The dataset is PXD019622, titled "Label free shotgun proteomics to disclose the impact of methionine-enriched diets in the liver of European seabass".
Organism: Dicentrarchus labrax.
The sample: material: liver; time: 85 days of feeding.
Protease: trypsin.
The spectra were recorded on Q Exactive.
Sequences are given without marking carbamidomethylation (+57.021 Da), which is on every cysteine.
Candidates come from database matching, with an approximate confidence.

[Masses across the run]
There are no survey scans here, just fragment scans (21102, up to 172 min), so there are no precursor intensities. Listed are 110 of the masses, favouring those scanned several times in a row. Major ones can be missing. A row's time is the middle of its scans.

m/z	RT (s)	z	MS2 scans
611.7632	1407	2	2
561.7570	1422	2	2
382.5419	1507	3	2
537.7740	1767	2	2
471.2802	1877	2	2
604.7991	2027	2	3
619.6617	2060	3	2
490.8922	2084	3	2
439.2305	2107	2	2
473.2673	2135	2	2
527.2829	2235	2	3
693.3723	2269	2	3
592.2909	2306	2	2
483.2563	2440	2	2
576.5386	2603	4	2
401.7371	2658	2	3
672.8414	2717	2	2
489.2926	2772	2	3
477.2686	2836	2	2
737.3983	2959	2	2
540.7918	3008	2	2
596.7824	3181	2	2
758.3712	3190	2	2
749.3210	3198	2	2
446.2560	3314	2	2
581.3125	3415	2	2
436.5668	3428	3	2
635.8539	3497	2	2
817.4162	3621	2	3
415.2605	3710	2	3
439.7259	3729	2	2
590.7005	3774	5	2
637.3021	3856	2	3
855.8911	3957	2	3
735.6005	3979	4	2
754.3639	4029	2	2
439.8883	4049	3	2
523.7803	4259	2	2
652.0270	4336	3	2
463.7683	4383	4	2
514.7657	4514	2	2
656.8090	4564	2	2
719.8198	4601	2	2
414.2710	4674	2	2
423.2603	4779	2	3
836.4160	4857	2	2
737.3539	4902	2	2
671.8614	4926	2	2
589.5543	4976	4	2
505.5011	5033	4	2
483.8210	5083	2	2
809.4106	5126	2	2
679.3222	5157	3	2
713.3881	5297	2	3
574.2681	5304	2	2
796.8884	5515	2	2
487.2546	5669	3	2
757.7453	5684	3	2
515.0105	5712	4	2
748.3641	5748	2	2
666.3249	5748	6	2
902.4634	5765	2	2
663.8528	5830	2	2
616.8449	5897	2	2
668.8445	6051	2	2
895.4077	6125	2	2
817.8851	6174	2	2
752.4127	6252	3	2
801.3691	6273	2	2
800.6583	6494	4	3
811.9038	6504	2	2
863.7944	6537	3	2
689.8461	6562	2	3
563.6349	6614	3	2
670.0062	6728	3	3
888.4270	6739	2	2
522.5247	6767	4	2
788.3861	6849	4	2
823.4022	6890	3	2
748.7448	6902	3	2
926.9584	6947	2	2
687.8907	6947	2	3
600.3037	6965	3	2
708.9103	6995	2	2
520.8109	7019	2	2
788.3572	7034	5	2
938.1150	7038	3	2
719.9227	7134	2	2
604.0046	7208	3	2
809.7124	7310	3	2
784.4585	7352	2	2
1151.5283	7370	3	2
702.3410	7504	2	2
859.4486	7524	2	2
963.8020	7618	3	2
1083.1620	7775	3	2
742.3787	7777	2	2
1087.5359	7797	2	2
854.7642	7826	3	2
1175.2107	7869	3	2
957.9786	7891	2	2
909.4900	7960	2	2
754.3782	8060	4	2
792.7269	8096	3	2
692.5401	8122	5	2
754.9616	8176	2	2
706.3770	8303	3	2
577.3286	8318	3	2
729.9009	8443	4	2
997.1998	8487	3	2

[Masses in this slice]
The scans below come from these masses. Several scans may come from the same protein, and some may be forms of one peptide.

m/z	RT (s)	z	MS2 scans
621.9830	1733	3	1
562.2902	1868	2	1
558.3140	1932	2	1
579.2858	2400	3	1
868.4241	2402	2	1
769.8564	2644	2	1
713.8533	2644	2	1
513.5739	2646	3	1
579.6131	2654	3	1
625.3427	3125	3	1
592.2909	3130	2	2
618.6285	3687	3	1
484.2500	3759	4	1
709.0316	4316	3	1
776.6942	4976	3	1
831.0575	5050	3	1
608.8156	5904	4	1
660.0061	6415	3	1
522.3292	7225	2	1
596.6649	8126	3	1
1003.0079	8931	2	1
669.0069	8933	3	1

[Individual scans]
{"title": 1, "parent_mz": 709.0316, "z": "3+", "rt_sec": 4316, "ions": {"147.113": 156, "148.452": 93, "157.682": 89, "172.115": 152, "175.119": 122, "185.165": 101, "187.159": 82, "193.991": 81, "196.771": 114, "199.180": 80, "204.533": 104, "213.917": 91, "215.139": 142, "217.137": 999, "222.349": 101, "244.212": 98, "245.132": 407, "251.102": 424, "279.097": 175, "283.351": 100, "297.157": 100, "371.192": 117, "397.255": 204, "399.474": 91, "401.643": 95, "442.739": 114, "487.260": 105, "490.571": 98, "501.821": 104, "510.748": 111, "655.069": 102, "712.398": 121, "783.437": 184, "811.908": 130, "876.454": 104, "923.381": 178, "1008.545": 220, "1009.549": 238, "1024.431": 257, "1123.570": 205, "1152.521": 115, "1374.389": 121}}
Matched peaks:
mz,ion
147.113,y(1)+
217.137,a(2)+
245.132,b(2)+
297.157,PQA internal
371.192,LEQ internal
397.255,y(3)+
487.260,b(4)+
712.398,y(6)+
783.437,y(7)+
1008.545,y(9)+
1009.549,y(9)+ iso1
1123.570,y(10)+
Putative IDs:
1) MILEQMQKDPQALSDHLK: high
Protein: Stress-induced-phosphoprotein 1 (stip1, A0A8C4I188)

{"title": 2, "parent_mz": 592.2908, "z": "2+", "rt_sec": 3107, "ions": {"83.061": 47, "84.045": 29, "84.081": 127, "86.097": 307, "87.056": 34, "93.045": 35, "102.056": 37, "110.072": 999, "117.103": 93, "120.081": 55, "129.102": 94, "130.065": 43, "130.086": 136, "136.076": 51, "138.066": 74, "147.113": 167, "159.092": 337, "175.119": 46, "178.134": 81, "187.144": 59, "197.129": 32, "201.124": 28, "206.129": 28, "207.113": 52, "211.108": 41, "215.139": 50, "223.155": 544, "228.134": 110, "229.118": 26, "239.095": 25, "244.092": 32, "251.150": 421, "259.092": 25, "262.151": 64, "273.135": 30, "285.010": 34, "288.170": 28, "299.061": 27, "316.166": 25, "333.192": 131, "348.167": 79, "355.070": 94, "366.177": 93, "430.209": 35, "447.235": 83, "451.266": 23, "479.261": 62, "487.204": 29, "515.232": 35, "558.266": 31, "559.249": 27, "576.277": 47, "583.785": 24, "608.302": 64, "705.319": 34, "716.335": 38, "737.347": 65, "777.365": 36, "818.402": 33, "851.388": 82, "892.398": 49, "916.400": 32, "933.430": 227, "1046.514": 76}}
Matched peaks:
mz,ion
84.045,imm(E-H2O)
84.081,imm(K-NH3)
86.097,imm(L/I)
87.056,imm(N)
102.056,imm(E)
110.072,imm(H)
129.102,y(1)-H2O+
130.086,y(1)-NH3+
147.113,y(1)+
159.092,imm(W)
201.124,LD-CO internal
223.155,a(2)+
229.118,LD internal
244.092,EN internal
251.150,b(2)+
259.092,EE internal
316.166,y(2)-NH3+
333.192,y(2)+
348.167,b(3)-H2O+
366.177,b(3)+
430.209,y(3)-NH3+
447.235,y(3)+
451.266,a(4)+
479.261,b(4)+
487.204,DLEE internal
558.266,y(4)-H2O+
559.249,y(4)-NH3+
576.277,y(4)+
608.302,b(5)+
705.319,y(5)+
737.347,b(6)+
818.402,y(6)+
851.388,b(7)+
916.400,y(7)-NH3+
933.430,y(7)+
1046.514,y(8)+
Putative IDs:
1) HLDLEENWK: very high
Protein: Adenosine kinase (A0A8C4DC40)

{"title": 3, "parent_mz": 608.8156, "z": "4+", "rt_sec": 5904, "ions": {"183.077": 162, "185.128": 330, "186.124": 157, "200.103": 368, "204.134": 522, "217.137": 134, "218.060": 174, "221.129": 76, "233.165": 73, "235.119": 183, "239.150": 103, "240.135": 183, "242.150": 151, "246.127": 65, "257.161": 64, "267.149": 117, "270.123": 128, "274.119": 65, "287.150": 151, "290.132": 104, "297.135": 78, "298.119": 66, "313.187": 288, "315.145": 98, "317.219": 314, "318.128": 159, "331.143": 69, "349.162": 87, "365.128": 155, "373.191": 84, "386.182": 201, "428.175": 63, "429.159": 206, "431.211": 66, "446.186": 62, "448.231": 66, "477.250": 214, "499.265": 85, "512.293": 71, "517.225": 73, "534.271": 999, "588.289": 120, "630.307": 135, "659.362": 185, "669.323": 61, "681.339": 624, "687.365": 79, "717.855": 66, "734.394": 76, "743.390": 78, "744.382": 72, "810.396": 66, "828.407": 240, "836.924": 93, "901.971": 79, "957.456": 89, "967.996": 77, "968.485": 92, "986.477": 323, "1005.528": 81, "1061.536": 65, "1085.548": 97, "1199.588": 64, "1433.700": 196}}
Matched peaks:
mz,ion
185.128,b(2)+
186.124,y(2)-H2O+
200.103,AQ internal
204.134,y(2)+
218.060,GC internal
235.119,PH internal
242.150,IQ internal
246.127,CI-CO internal
257.161,QK internal
274.119,CI internal
287.150,QW-CO internal
290.132,WM-CO internal
313.187,b(3)+
315.145,QW internal
317.219,y(3)+
318.128,WM internal
331.143,GCI internal
349.162,PHN internal
365.128,FGC internal
373.191,MIQ internal
386.182,AQW internal
431.211,WMI internal
446.186,QWM internal
448.231,PHNV internal
477.250,y(4)+
499.265,b(4)+
517.225,AQWM internal
534.271,y(5)+
630.307,b(5)+
681.339,y(6)+
743.390,b(6)+
828.407,y(7)+
836.924,y(15)-NH3++
901.971,y(16)++
986.477,y(9)+
1085.548,y(10)+
1199.588,y(11)+
1433.700,y(13)+
Putative IDs:
1) IAQWMIQKPHNVGTFFGCIGK: very high
Protein: Adenosine kinase (A0A8C4DC40)

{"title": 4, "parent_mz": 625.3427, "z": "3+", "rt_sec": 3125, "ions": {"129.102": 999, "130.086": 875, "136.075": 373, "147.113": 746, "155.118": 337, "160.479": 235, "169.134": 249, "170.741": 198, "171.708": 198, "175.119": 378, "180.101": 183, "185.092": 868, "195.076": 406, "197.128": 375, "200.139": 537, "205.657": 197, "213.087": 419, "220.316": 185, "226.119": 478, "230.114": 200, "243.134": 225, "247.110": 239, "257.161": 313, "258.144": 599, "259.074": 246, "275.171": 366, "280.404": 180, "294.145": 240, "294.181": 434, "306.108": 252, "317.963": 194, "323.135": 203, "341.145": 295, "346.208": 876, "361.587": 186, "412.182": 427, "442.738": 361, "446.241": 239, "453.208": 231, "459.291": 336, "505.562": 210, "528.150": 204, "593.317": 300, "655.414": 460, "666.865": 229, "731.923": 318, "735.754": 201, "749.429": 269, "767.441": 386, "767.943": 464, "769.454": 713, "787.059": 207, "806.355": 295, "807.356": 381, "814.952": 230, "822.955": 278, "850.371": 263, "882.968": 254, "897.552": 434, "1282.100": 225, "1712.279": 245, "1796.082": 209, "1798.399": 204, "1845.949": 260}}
Matched peaks:
mz,ion
129.102,y(1)-H2O+
130.086,y(1)-NH3+
147.113,y(1)+
169.134,PV-CO internal
185.092,a(2)+
195.076,b(2)-H2O+
197.128,PV internal
213.087,b(2)+
226.119,PQ internal
257.161,y(2)-H2O+
258.144,y(2)-NH3+
275.171,y(2)+
323.135,b(3)-H2O+
341.145,b(3)+
346.208,y(3)+
412.182,b(4)+
453.208,LSDH internal
459.291,y(4)+
655.414,y(6)+
666.865,y(12)-NH3++
731.923,y(13)++
767.441,y(14)++
767.943,y(14)++ iso1
769.454,y(7)+
822.955,y(15)-NH3++
897.552,y(8)+
Putative IDs:
1) DPQALSDHLKNPVIAQK: very high
Protein: Stress-induced-phosphoprotein 1 (stip1, A0A8C4I188)

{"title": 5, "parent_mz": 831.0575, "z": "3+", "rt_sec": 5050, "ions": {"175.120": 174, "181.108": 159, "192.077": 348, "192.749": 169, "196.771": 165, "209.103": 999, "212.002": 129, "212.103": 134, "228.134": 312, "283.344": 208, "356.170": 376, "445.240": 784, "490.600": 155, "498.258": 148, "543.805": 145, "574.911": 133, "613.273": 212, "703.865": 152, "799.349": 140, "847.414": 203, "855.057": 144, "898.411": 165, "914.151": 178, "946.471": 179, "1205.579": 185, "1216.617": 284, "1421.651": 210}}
Matched peaks:
mz,ion
181.108,a(2)+
209.103,b(2)+
212.103,PN internal
356.170,b(3)+
445.240,y(4)+
613.273,b(5)+
799.349,b(6)+
847.414,y(7)+
946.471,y(8)+
1205.579,y(10)+
1421.651,y(12)+
Putative IDs:
1) AHFEQWGTLTDCVVMRDPNSK: high
Protein: Heterogeneous nuclear ribonucleoprotein A3 (hnrnpa3, A0A8C4DTD7)

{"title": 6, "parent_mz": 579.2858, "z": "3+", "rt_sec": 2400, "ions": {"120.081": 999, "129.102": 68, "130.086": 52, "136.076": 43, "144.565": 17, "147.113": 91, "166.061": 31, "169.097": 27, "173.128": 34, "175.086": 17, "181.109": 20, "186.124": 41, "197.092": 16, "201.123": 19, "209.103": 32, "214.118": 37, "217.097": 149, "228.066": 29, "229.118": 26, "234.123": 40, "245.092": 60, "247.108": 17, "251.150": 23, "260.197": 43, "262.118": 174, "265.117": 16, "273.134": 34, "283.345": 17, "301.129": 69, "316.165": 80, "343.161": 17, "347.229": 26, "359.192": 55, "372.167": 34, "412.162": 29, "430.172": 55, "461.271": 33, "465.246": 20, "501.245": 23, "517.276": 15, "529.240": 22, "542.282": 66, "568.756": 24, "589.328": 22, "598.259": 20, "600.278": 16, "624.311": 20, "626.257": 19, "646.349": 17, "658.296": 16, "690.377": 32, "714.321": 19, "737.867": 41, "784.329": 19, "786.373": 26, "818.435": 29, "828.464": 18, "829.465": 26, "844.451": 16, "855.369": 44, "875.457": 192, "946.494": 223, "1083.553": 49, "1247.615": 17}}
Matched peaks:
mz,ion
120.081,imm(F)
129.102,y(1)-H2O+
130.086,y(1)-NH3+
136.076,imm(Y)
147.113,y(1)+
173.128,SI-CO internal
181.109,HA-CO internal
186.124,NV-CO internal
201.123,SI internal
209.103,HA internal
214.118,NV internal
229.118,VE internal
234.123,a(2)+
245.092,b(2)-NH3+
260.197,y(2)+
262.118,b(2)+
273.134,YH-CO internal
301.129,YH internal
343.161,NVE internal
347.229,y(3)+
372.167,YHA internal
412.162,EYH-H2O internal
430.172,EYH internal
461.271,y(4)+
529.240,VEYH internal
542.282,y(11)++
589.328,y(5)+
690.377,y(6)+
737.867,y(14)++
818.435,y(8)+
875.457,y(9)+
946.494,y(10)+
1083.553,y(11)+
Putative IDs:
1) FNVEYHAGGATQNSIK: very high
Protein: Adenosine kinase (A0A8C4DC40)

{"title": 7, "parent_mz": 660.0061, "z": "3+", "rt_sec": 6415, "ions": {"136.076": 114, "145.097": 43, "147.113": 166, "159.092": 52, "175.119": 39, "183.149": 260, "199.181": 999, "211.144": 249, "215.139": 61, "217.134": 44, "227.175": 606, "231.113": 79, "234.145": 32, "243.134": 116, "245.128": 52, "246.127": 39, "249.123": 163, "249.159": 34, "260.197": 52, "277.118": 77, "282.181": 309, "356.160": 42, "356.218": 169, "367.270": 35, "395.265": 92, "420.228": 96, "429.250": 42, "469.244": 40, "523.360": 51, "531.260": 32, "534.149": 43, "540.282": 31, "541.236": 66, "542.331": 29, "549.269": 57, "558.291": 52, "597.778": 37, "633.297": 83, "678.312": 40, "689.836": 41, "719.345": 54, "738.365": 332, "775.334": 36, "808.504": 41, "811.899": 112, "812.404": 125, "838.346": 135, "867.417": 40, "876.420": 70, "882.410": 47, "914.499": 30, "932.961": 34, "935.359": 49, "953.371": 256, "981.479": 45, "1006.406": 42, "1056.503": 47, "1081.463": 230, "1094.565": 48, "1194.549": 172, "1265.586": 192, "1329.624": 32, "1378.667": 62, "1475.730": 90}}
Matched peaks:
mz,ion
147.113,y(1)+
183.149,PL-CO internal
199.181,a(2)+
211.144,PL internal
215.139,LE-CO internal
217.134,FP-CO internal
227.175,b(2)+
243.134,LE internal
245.128,FP internal
249.123,EF-CO internal
260.197,y(2)+
277.118,EF internal
282.181,PLA internal
356.218,b(3)+
395.265,PLAL internal
420.228,y(3)+
429.250,FPLA internal
523.360,PLALK internal
531.260,y(4)-H2O+
534.149,DCEE internal
541.236,y(8)++
549.269,y(4)+
597.778,y(9)++
633.297,y(10)++
678.312,y(5)+
689.836,y(11)++
738.365,y(12)++
811.899,y(13)++
812.404,y(13)++ iso1
838.346,y(6)+
867.417,y(14)-H2O++
876.420,y(14)++
932.961,y(15)++
935.359,y(7)-H2O+
953.371,y(7)+
1081.463,y(8)+
1194.549,y(9)+
1265.586,y(10)+
1378.667,y(11)+
1475.730,y(12)+
Putative IDs:
1) LLEFPLALKDCEECIK: very high
Protein: Stress-induced-phosphoprotein 1 (stip1, A0A8C4I188)

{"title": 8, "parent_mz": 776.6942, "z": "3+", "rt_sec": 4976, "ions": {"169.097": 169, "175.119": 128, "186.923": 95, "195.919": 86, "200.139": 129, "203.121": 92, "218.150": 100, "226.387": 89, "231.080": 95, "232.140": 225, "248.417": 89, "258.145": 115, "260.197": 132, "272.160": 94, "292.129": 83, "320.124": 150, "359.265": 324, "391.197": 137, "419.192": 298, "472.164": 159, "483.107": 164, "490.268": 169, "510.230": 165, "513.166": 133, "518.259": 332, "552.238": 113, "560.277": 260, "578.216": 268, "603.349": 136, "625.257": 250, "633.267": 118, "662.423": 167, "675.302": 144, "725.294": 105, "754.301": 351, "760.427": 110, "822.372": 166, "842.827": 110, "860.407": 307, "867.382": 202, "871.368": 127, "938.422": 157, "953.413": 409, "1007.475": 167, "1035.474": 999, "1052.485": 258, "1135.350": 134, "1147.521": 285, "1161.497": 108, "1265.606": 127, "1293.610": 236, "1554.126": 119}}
Matched peaks:
mz,ion
175.119,y(1)+
232.140,y(2)+
510.230,y(4)+
625.257,y(5)+
754.301,y(6)+
860.407,b(8)+
867.382,y(7)+
938.422,y(8)+
1007.475,b(9)+
1035.474,y(9)+
1265.606,a(12)+
1293.610,b(12)+
Putative IDs:
1) PRPYSMAGFGTQPAIEDYDGR: very high
Protein: BAR/IMD domain-containing adapter protein 2 (baiap2a, A0A8C4HL90)

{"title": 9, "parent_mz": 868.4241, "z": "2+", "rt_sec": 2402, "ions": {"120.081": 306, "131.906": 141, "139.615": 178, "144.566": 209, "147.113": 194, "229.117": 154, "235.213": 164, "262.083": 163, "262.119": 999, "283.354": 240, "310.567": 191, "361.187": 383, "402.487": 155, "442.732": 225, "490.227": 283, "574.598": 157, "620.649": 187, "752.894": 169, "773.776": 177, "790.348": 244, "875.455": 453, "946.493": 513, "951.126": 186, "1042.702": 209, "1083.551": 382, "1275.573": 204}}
Same neutral mass as scan 6, in a different charge state and at about the same time. The peaks in common include that scan's b(2)+, y(1)+, y(9)+, y(10)+ and y(11)+.
Matched peaks:
mz,ion
120.081,imm(F)
147.113,y(1)+
229.117,VE internal
262.119,b(2)+
361.187,b(3)+
490.227,b(4)+
790.348,b(6)+
875.455,y(9)+
946.493,y(10)+
1083.551,y(11)+
1275.573,b(12)+
Putative IDs:
1) FNVEYHAGGATQNSIK: very high
Protein: Adenosine kinase (A0A8C4DC40)

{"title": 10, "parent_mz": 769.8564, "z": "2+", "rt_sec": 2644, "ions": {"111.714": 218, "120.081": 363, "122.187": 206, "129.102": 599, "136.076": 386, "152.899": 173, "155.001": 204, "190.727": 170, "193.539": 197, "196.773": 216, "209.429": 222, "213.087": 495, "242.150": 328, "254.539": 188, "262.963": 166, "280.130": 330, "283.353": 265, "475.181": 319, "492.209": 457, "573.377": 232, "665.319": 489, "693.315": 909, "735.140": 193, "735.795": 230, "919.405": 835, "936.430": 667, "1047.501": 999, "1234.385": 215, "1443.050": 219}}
Matched peaks:
mz,ion
120.081,imm(F)
213.087,PD internal
280.130,y(2)+
475.181,y(4)-NH3+
492.209,y(4)+
665.319,a(6)+
693.315,b(6)+
919.405,b(8)+
1047.501,b(9)+
Putative IDs:
1) RAGCTFPEKPDFN: high
Protein: Adenosine kinase (A0A8C4DC40)

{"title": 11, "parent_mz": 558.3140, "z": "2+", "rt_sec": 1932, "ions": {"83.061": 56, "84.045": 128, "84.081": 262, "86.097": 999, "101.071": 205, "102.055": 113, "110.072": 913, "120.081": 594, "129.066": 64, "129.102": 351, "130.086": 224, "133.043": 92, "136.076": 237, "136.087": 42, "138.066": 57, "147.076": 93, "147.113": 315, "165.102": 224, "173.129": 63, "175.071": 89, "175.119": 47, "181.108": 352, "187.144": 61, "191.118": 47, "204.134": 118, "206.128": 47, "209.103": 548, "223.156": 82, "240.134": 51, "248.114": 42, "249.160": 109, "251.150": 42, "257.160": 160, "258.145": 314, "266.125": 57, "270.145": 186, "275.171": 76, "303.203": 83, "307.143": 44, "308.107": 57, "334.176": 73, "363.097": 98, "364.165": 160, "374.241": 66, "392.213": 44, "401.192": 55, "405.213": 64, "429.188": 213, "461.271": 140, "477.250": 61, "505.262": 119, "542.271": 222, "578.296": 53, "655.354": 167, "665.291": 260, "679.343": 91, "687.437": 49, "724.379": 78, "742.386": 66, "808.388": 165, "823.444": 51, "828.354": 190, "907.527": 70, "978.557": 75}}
Matched peaks:
mz,ion
84.045,imm(Q-NH3)
84.081,imm(K-NH3)
86.097,imm(L/I)
101.071,imm(Q)
110.072,imm(H)
129.066,AG internal
129.102,y(1)-H2O+
130.086,y(1)-NH3+
136.076,imm(Y)
147.113,y(1)+
181.108,a(2)+
209.103,b(2)+
248.114,b(3)-H2O+
257.160,y(2)-H2O+
258.145,y(2)-NH3+
266.125,b(3)+
275.171,y(2)+
334.176,GYI internal
374.241,y(3)+
401.192,a(4)+
405.213,AGYI internal
429.188,b(4)+
461.271,y(4)+
542.271,b(5)+
655.354,b(6)+
687.437,y(6)+
724.379,b(7)-H2O+
742.386,b(7)+
823.444,b(8)-H2O+
907.527,y(8)+
978.557,y(9)+
Putative IDs:
1) HAGYIISVQK: very high
Protein: Glutamine--tRNA ligase (A0A8C4GPJ8)
Another precursor seems to contribute: FCETTIGCK (2+), giving y(2)+ 307.143, b(2)+ 308.107, y(3)+ 364.165, y(4)+ 477.250, y(5)+ 578.296, y(6)+ 679.343, y(7)+ 808.388

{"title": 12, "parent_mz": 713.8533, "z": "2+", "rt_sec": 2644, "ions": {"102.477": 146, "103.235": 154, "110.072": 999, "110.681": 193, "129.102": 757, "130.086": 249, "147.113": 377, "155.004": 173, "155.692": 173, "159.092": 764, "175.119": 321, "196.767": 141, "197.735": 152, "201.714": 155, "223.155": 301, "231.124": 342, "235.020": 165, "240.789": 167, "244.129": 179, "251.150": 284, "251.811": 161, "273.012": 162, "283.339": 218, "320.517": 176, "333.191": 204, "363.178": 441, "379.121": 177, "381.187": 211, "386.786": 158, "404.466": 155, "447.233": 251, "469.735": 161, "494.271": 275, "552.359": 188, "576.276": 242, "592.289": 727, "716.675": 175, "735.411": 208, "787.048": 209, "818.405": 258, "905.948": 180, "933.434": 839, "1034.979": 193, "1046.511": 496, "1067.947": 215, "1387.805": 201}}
Compared with scan 2, the neutral mass is about 243.12 Da heavier. The peaks in common include scan 2's y(1)+, y(2)+, y(3)+, y(4)+, y(6)+, y(7)+ and y(8)+. Moved by the same mass: scan 2's b(2)+ to 494.271 (b(4)+ here).
Matched peaks:
mz,ion
110.072,imm(H)
129.102,y(1)-H2O+
130.086,y(1)-NH3+
147.113,y(1)+
159.092,imm(W)
223.155,HL-CO internal
244.129,b(2)+
251.150,HL internal
333.191,y(2)+
363.178,b(3)-H2O+
381.187,b(3)+
447.233,y(3)+
494.271,b(4)+
576.276,y(4)+
592.289,y(9)++
818.405,y(6)+
933.434,y(7)+
1046.511,y(8)+
Putative IDs:
1) DKHLDLEENWK: very high
Protein: Adenosine kinase (A0A8C4DC40)

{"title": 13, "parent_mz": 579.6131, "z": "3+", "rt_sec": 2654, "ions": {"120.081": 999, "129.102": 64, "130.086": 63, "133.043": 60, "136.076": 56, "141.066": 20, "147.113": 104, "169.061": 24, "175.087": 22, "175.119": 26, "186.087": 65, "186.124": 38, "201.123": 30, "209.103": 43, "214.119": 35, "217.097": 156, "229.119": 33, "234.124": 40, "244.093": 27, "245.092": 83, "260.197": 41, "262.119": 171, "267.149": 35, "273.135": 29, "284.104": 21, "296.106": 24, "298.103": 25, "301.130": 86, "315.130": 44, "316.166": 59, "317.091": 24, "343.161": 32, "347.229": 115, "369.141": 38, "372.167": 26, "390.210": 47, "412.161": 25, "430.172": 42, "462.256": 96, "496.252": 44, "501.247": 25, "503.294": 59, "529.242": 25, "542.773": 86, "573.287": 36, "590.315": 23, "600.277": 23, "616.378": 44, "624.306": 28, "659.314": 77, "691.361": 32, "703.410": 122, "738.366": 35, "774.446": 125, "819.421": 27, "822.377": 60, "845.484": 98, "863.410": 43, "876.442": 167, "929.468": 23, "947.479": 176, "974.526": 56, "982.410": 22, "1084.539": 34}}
Relative to scan 6, this peptide measures about 0.98 Da heavier. The peaks in common include that scan's b(2)+, y(1)+, y(2)+ and y(3)+. Moved by the same mass: that scan's y(4)+ to 462.256, y(5)+ to 590.315, y(6)+ to 691.361, y(8)+ to 819.421, y(9)+ to 876.442.
Matched peaks:
mz,ion
120.081,imm(F)
129.102,y(1)-H2O+
130.086,y(1)-NH3+
136.076,imm(Y)
147.113,y(1)+
186.087,AGG internal
186.124,NV-CO internal
201.123,SI internal
209.103,HA internal
214.119,NV internal
229.119,VE internal
234.124,a(2)+
244.093,QN(deam) internal
245.092,b(2)-NH3+
260.197,y(2)+
262.119,b(2)+
273.135,YH-CO internal
301.130,YH internal
343.161,NVE internal
347.229,y(3)+
372.167,YHA internal
412.161,EYH-H2O internal
430.172,EYH internal
462.256,y(4)+
529.242,VEYH internal
542.773,y(11)++
573.287,y(5)-NH3+
590.315,y(5)+
624.306,y(12)++
691.361,y(6)+
738.366,y(14)++
819.421,y(8)+
876.442,y(9)+
929.468,y(10)-H2O+
947.479,y(10)+
1084.539,y(11)+
Putative IDs:
1) FNVEYHAGGATQN(deam)SIK: very high
Protein: Adenosine kinase (A0A8C4DC40)

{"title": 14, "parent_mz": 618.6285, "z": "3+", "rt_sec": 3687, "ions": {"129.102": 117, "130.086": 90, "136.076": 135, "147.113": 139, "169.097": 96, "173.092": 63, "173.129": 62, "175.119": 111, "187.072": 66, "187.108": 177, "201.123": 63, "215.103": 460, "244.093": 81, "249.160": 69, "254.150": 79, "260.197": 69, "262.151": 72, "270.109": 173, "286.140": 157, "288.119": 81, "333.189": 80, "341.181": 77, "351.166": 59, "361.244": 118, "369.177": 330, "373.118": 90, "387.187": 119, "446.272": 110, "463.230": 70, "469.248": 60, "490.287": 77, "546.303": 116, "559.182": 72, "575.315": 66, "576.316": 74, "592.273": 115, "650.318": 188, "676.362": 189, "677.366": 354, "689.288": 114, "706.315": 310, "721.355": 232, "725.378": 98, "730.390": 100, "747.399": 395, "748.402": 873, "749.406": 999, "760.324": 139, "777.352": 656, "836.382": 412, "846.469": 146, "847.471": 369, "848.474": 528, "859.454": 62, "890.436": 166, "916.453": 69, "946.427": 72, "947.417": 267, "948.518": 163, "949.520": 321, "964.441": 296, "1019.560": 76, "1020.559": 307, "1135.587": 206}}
Matched peaks:
mz,ion
129.102,y(1)-H2O+
130.086,y(1)-NH3+
136.076,imm(Y)
147.113,y(1)+
169.097,b(2)-NH3+
260.197,y(2)+
361.244,y(3)+
463.230,b(4)+
490.287,y(4)+
592.273,b(5)+
650.318,y(5)+
689.288,b(6)-NH3+
706.315,b(6)+
721.355,y(6)+
760.324,b(7)-NH3+
777.352,b(7)+
836.382,y(7)+
890.436,b(8)+
946.427,y(8)-H2O+
947.417,y(8)-NH3+
964.441,y(8)+
Putative IDs:
1) KGNYENALQDACETIK: very high
Protein: Stress-induced-phosphoprotein 1 (stip1, A0A8C4I188)

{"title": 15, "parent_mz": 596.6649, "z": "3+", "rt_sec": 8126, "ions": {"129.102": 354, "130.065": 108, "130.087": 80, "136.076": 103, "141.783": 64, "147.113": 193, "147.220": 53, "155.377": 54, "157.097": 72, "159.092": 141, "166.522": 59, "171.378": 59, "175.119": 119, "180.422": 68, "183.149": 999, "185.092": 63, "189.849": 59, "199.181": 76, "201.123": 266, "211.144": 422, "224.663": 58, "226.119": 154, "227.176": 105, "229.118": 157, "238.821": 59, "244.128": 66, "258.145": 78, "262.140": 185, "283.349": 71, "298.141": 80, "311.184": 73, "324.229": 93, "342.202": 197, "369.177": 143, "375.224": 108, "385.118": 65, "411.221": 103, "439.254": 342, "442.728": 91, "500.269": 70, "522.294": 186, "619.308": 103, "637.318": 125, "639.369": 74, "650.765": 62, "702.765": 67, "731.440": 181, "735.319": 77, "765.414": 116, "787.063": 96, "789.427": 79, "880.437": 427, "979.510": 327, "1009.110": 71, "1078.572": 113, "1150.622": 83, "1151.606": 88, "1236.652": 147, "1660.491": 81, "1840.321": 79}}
Matched peaks:
mz,ion
129.102,y(1)-H2O+
130.087,y(1)-NH3+
147.113,y(1)+
183.149,a(2)+
199.181,LL-CO internal
201.123,IS internal
211.144,b(2)+
227.176,LL internal
229.118,LD internal
244.128,y(2)-H2O+
258.145,SAV internal
262.140,y(2)+
324.229,b(3)+
342.202,LLD internal
375.224,y(3)+
439.254,b(4)+
522.294,y(4)+
619.308,y(5)-H2O+
637.318,y(5)+
639.369,b(6)+
765.414,y(6)+
789.427,y(14)++
880.437,y(7)+
979.510,y(8)+
1078.572,y(9)+
1236.652,y(11)+
Putative IDs:
1) PLLDISAVVDKDFLDK: very high
Protein: Adenosine kinase (A0A8C4DC40)

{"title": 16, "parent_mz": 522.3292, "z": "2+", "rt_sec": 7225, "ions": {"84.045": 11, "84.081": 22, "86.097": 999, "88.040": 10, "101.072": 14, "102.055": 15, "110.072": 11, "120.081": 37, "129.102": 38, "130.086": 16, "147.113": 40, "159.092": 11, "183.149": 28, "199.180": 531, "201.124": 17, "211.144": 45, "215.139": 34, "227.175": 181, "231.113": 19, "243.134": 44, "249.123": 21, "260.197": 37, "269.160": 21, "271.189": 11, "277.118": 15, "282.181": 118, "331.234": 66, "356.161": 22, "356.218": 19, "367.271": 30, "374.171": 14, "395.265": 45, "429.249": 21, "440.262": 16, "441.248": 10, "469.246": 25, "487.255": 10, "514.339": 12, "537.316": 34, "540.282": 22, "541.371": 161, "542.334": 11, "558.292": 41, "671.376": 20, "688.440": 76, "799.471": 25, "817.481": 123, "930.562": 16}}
Compared with scan 7, the neutral mass is about 934.35 Da lighter. Shared peaks include that scan's b(2)+, b(3)+, y(1)+ and y(2)+. Shifted by that mass, divided by the ion's charge: scan 7's y(10)+ to 331.234 (y(3)+ here), y(12)+ to 541.371 (y(5)+ here), y(12)++ to 271.189 (y(5)++ here).
Matched peaks:
mz,ion
84.045,imm(E-H2O)
84.081,imm(K-NH3)
86.097,imm(L/I)
102.055,imm(E)
120.081,imm(F)
129.102,y(1)-H2O+
130.086,y(1)-NH3+
147.113,y(1)+
183.149,PL-CO internal
199.180,a(2)+
211.144,PL internal
215.139,LE-CO internal
227.175,b(2)+
243.134,LE internal
249.123,EF-CO internal
260.197,y(2)+
271.189,y(5)++
277.118,EF internal
282.181,PLA internal
331.234,y(3)+
356.161,EFP-H2O internal
356.218,b(3)+
374.171,EFP internal
395.265,PLAL internal
429.249,FPLA internal
487.255,LEFP internal
541.371,y(5)+
688.440,y(6)+
799.471,y(7)-H2O+
817.481,y(7)+
930.562,y(8)+
Putative IDs:
1) LLEFPLALK: very high
Protein: Stress-induced-phosphoprotein 1 (stip1, A0A8C4I188)

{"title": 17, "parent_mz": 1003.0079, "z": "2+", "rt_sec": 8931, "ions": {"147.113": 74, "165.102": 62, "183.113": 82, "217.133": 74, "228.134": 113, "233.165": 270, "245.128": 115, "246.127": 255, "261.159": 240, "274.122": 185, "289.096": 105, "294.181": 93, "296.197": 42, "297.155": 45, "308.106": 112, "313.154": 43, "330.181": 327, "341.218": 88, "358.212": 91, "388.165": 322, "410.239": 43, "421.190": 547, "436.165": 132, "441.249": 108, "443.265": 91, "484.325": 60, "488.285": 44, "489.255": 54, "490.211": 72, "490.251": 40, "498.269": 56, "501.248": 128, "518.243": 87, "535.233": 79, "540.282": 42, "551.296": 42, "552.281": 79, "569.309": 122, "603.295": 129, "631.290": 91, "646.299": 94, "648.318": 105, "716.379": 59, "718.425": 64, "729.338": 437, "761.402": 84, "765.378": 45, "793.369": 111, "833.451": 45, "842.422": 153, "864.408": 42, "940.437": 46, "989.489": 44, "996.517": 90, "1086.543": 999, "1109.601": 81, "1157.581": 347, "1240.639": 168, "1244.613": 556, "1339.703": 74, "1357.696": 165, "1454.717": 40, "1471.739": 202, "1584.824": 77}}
Matched peaks:
mz,ion
147.113,y(1)+
217.133,PF-CO internal
228.134,LN internal
233.165,a(2)+
245.128,PF internal
246.127,CL-CO internal
261.159,b(2)+
274.122,CL internal
289.096,CQ internal
294.181,y(2)+
308.106,FC internal
341.218,LNL internal
358.212,PFI internal
388.165,CLN internal
421.190,b(3)+
436.165,CQF internal
441.249,y(3)+
501.248,CLNL internal
518.243,PFIC internal
535.233,FCLN internal
551.296,y(4)-H2O+
552.281,y(4)-NH3+
569.309,y(4)+
631.290,b(5)-NH3+
646.299,PFICQ internal
648.318,b(5)+
729.338,y(5)+
761.402,b(6)+
793.369,PFICQF internal
842.422,y(6)+
989.489,y(7)+
1086.543,y(8)+
1157.581,y(9)+
1244.613,y(10)+
1357.696,y(11)+
1454.717,y(12)-NH3+
1471.739,y(12)+
1584.824,y(13)+
Putative IDs:
1) LFCLNLSAPFICQFFK: very high
Protein: Adenosine kinase (A0A8C4DC40)

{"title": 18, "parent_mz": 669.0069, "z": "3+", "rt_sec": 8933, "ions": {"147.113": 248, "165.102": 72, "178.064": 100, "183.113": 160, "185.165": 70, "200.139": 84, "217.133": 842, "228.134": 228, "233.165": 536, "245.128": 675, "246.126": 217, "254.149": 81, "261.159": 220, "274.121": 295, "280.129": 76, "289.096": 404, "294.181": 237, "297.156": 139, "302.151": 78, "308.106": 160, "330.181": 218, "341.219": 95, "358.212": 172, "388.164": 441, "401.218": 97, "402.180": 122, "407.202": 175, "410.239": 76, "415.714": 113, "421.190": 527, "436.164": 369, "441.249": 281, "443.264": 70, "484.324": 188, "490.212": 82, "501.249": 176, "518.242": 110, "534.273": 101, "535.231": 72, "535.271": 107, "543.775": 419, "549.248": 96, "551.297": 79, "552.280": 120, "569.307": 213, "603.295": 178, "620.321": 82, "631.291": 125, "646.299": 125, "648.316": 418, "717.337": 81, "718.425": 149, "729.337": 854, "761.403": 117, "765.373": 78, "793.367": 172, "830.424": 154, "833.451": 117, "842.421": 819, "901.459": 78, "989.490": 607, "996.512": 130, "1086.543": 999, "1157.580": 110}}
Same neutral mass as scan 17, in a different charge state and at about the same time. The peaks in common include scan 17's y(2)+, y(3)+, y(4)+, y(5)+, y(6)+, y(7)+, y(8)+ and y(9)+.
Matched peaks:
mz,ion
147.113,y(1)+
200.139,LN-CO internal
217.133,PF-CO internal
228.134,LN internal
233.165,a(2)+
245.128,PF internal
246.126,CL-CO internal
261.159,b(2)+
274.121,CL internal
289.096,CQ internal
294.181,y(2)+
308.106,FC internal
341.219,LNL internal
358.212,PFI internal
388.164,CLN internal
402.180,ICQ internal
421.190,b(3)+
436.164,CQF internal
441.249,y(3)+
501.249,CLNL internal
518.242,PFIC internal
534.273,b(4)+
535.231,FCLN internal
543.775,y(8)++
549.248,FICQ internal
551.297,y(4)-H2O+
552.280,y(4)-NH3+
569.307,y(4)+
620.321,a(5)+
631.291,b(5)-NH3+
646.299,PFICQ internal
648.316,b(5)+
729.337,y(5)+
761.403,b(6)+
793.367,PFICQF internal
830.424,b(7)-H2O+
842.421,y(6)+
901.459,b(8)-H2O+
989.490,y(7)+
1086.543,y(8)+
1157.580,y(9)+
Putative IDs:
1) LFCLNLSAPFICQFFK: very high
Protein: Adenosine kinase (A0A8C4DC40)
Another precursor seems to contribute: LVNGPWVMLYDSFPLVR (3+), giving y(4)+ 484.324, y(6)+ 718.425, y(7)+ 833.451, y(8)+ 996.512

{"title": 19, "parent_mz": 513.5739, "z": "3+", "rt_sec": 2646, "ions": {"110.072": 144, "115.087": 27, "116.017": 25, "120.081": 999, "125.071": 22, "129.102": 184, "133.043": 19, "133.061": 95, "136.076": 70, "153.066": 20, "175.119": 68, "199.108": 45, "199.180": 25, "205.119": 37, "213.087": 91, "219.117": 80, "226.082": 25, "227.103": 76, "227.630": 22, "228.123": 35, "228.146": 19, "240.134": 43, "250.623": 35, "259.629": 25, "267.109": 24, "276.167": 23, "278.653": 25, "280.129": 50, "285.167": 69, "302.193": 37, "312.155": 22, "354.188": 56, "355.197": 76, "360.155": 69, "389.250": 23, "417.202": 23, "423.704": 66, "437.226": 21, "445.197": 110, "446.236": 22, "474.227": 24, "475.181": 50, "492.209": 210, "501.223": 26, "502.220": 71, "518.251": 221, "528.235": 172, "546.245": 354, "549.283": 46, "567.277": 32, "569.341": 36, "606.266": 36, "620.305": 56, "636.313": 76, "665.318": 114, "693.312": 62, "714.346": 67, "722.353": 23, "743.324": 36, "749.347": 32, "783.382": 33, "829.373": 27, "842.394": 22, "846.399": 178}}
The same neutral mass as scan 10, in a different charge state and at about the same time. Shared peaks include that scan's b(6)+, y(2)+ and y(4)+.
Matched peaks:
mz,ion
120.081,imm(F)
133.043,imm(C(cam))
133.061,y(1)+
199.108,PE-CO internal
213.087,PD internal
227.103,PE internal
228.146,b(2)+
280.129,y(2)+
285.167,b(3)+
355.197,PEK internal
360.155,PDF internal
417.202,a(4)+
423.704,y(7)++
445.197,b(4)+
475.181,y(4)-NH3+
492.209,y(4)+
518.251,a(5)+
528.235,b(5)-H2O+
546.245,b(5)+
567.277,PEKPD internal
620.305,y(5)+
665.318,a(6)+
693.312,b(6)+
714.346,PEKPDF internal
749.347,y(6)+
829.373,y(7)-NH3+
846.399,y(7)+
Putative IDs:
1) RAGCTFPEKPDFN: very high
Protein: Adenosine kinase (A0A8C4DC40)

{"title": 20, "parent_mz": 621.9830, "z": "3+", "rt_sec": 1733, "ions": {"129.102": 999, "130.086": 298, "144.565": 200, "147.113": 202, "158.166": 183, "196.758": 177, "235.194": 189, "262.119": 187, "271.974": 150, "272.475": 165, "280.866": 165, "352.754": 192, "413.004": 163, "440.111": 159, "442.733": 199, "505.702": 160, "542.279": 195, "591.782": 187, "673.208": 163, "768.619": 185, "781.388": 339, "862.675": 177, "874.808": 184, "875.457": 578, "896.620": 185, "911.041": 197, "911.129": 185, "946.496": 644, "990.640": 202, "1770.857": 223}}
Compared with scan 6, this peptide measures about 128.09 Da heavier. Shared peaks include scan 6's y(1)+, y(9)+, y(10)+ and y(11)++.
Matched peaks:
mz,ion
129.102,y(1)-H2O+
130.086,y(1)-NH3+
147.113,y(1)+
542.279,y(11)++
781.388,b(6)+
875.457,y(9)+
946.496,y(10)+
Putative IDs:
1) KFNVEYHAGGATQNSIK: high
Protein: Adenosine kinase (A0A8C4DC40)

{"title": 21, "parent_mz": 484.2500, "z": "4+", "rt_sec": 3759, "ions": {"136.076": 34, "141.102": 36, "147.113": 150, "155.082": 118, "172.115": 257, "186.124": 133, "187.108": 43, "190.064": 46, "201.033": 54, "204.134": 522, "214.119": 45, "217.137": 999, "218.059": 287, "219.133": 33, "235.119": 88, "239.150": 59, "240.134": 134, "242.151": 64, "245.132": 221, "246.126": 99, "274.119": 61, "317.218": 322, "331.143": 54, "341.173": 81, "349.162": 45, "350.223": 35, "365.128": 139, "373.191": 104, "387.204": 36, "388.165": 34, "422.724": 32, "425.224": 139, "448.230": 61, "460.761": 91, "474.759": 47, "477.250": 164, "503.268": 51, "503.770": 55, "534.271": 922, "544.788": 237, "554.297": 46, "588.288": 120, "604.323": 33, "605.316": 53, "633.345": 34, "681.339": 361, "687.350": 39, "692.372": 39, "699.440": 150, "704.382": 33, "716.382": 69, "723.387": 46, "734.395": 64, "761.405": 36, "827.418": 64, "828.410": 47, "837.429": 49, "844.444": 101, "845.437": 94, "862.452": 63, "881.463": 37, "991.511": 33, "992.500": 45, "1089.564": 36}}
Compared with scan 3, this peptide measures about 498.26 Da lighter. Shared peaks include scan 3's y(2)+, y(3)+, y(4)+, y(5)+, y(6)+ and y(7)+. Shifted by that mass: scan 3's b(6)+ to 245.132 (b(2)+ here).
Matched peaks:
mz,ion
147.113,y(1)+
186.124,y(2)-H2O+
187.108,y(2)-NH3+
190.064,GC-CO internal
204.134,y(2)+
214.119,NV internal
217.137,a(2)+
218.059,GC internal
235.119,PH internal
242.151,IQ internal
245.132,b(2)+
317.218,y(3)+
331.143,GCI internal
341.173,y(6)++
349.162,PHN internal
365.128,FGC internal
373.191,b(3)+
388.165,GCIG internal
425.224,b(7)++
448.230,PHNV internal
474.759,b(8)++
477.250,y(4)+
503.268,b(9)++
503.770,b(9)++ iso1
534.271,y(5)+
544.788,b(10)-H2O++
681.339,y(6)+
828.410,y(7)+
845.437,y(15)++
Putative IDs:
1) MIQKPHNVGTFFGCIGK: very high
Protein: Adenosine kinase (A0A8C4DC40)

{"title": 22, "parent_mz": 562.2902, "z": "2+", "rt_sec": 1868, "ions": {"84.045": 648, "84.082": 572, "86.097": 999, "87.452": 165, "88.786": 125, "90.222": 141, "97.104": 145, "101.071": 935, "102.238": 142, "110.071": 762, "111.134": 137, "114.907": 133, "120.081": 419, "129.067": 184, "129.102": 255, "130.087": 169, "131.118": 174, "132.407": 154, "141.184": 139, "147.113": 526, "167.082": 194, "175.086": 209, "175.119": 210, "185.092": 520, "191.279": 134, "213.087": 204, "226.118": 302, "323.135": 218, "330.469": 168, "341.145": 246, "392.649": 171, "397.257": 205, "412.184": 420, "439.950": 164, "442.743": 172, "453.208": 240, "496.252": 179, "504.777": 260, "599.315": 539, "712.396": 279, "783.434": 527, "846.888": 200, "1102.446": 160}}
Compared with scan 4, the neutral mass is about 750.44 Da lighter. Shared peaks include scan 4's b(2)+, b(3)+, b(4)+ and y(1)+.
Matched peaks:
mz,ion
84.045,imm(Q-NH3)
84.082,imm(K-NH3)
86.097,imm(L/I)
101.071,imm(Q)
110.071,imm(H)
129.102,y(1)-H2O+
130.087,y(1)-NH3+
147.113,y(1)+
185.092,a(2)+
213.087,b(2)+
226.118,PQ internal
323.135,b(3)-H2O+
341.145,b(3)+
397.257,y(3)+
412.184,b(4)+
453.208,LSDH internal
504.777,y(9)++
599.315,y(5)+
712.396,y(6)+
783.434,y(7)+
Putative IDs:
1) DPQALSDHLK: very high
Protein: Stress-induced-phosphoprotein 1 (stip1, A0A8C4I188)

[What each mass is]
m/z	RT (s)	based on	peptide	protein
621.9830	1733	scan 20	KFNVEYHAGGATQNSIK	Adenosine kinase (A0A8C4DC40)
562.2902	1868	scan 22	DPQALSDHLK	stip1
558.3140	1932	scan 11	HAGYIISVQK	Glutamine--tRNA ligase (A0A8C4GPJ8)
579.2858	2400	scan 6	FNVEYHAGGATQNSIK	Adenosine kinase (A0A8C4DC40)
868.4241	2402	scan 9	FNVEYHAGGATQNSIK	Adenosine kinase (A0A8C4DC40)
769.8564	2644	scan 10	RAGCTFPEKPDFN	Adenosine kinase (A0A8C4DC40)
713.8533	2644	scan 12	DKHLDLEENWK	Adenosine kinase (A0A8C4DC40)
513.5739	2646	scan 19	RAGCTFPEKPDFN	Adenosine kinase (A0A8C4DC40)
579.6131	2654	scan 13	FNVEYHAGGATQN(deam)SIK	Adenosine kinase (A0A8C4DC40)
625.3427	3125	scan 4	DPQALSDHLKNPVIAQK	stip1
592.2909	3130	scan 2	HLDLEENWK	Adenosine kinase (A0A8C4DC40)
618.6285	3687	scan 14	KGNYENALQDACETIK	stip1
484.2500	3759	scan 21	MIQKPHNVGTFFGCIGK	Adenosine kinase (A0A8C4DC40)
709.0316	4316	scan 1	MILEQMQKDPQALSDHLK	stip1
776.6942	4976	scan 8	PRPYSMAGFGTQPAIEDYDGR	baiap2a
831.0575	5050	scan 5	AHFEQWGTLTDCVVMRDPNSK	hnrnpa3
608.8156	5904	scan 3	IAQWMIQKPHNVGTFFGCIGK	Adenosine kinase (A0A8C4DC40)
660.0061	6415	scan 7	LLEFPLALKDCEECIK	stip1
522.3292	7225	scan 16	LLEFPLALK	stip1
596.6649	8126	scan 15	PLLDISAVVDKDFLDK	Adenosine kinase (A0A8C4DC40)
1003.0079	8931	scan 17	LFCLNLSAPFICQFFK	Adenosine kinase (A0A8C4DC40)
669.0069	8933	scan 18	LFCLNLSAPFICQFFK	Adenosine kinase (A0A8C4DC40)

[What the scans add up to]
- Scans 1, 4, 7, 14, 16 and 22: 6 peptides of Stress-induced-phosphoprotein 1 (stip1, A0A8C4I188). These scans cover residues 75-90, 430-445 and 529-553 of its 566 residues.
- Scans 2, 3, 6, 9, 10, 12, 13, 15, 17, 18, 19, 20 and 21: 9 peptides of Adenosine kinase (A0A8C4DC40). These scans cover residues 52-67, 92-129, 184-194, 229-244 and 370-382 of its 382 residues.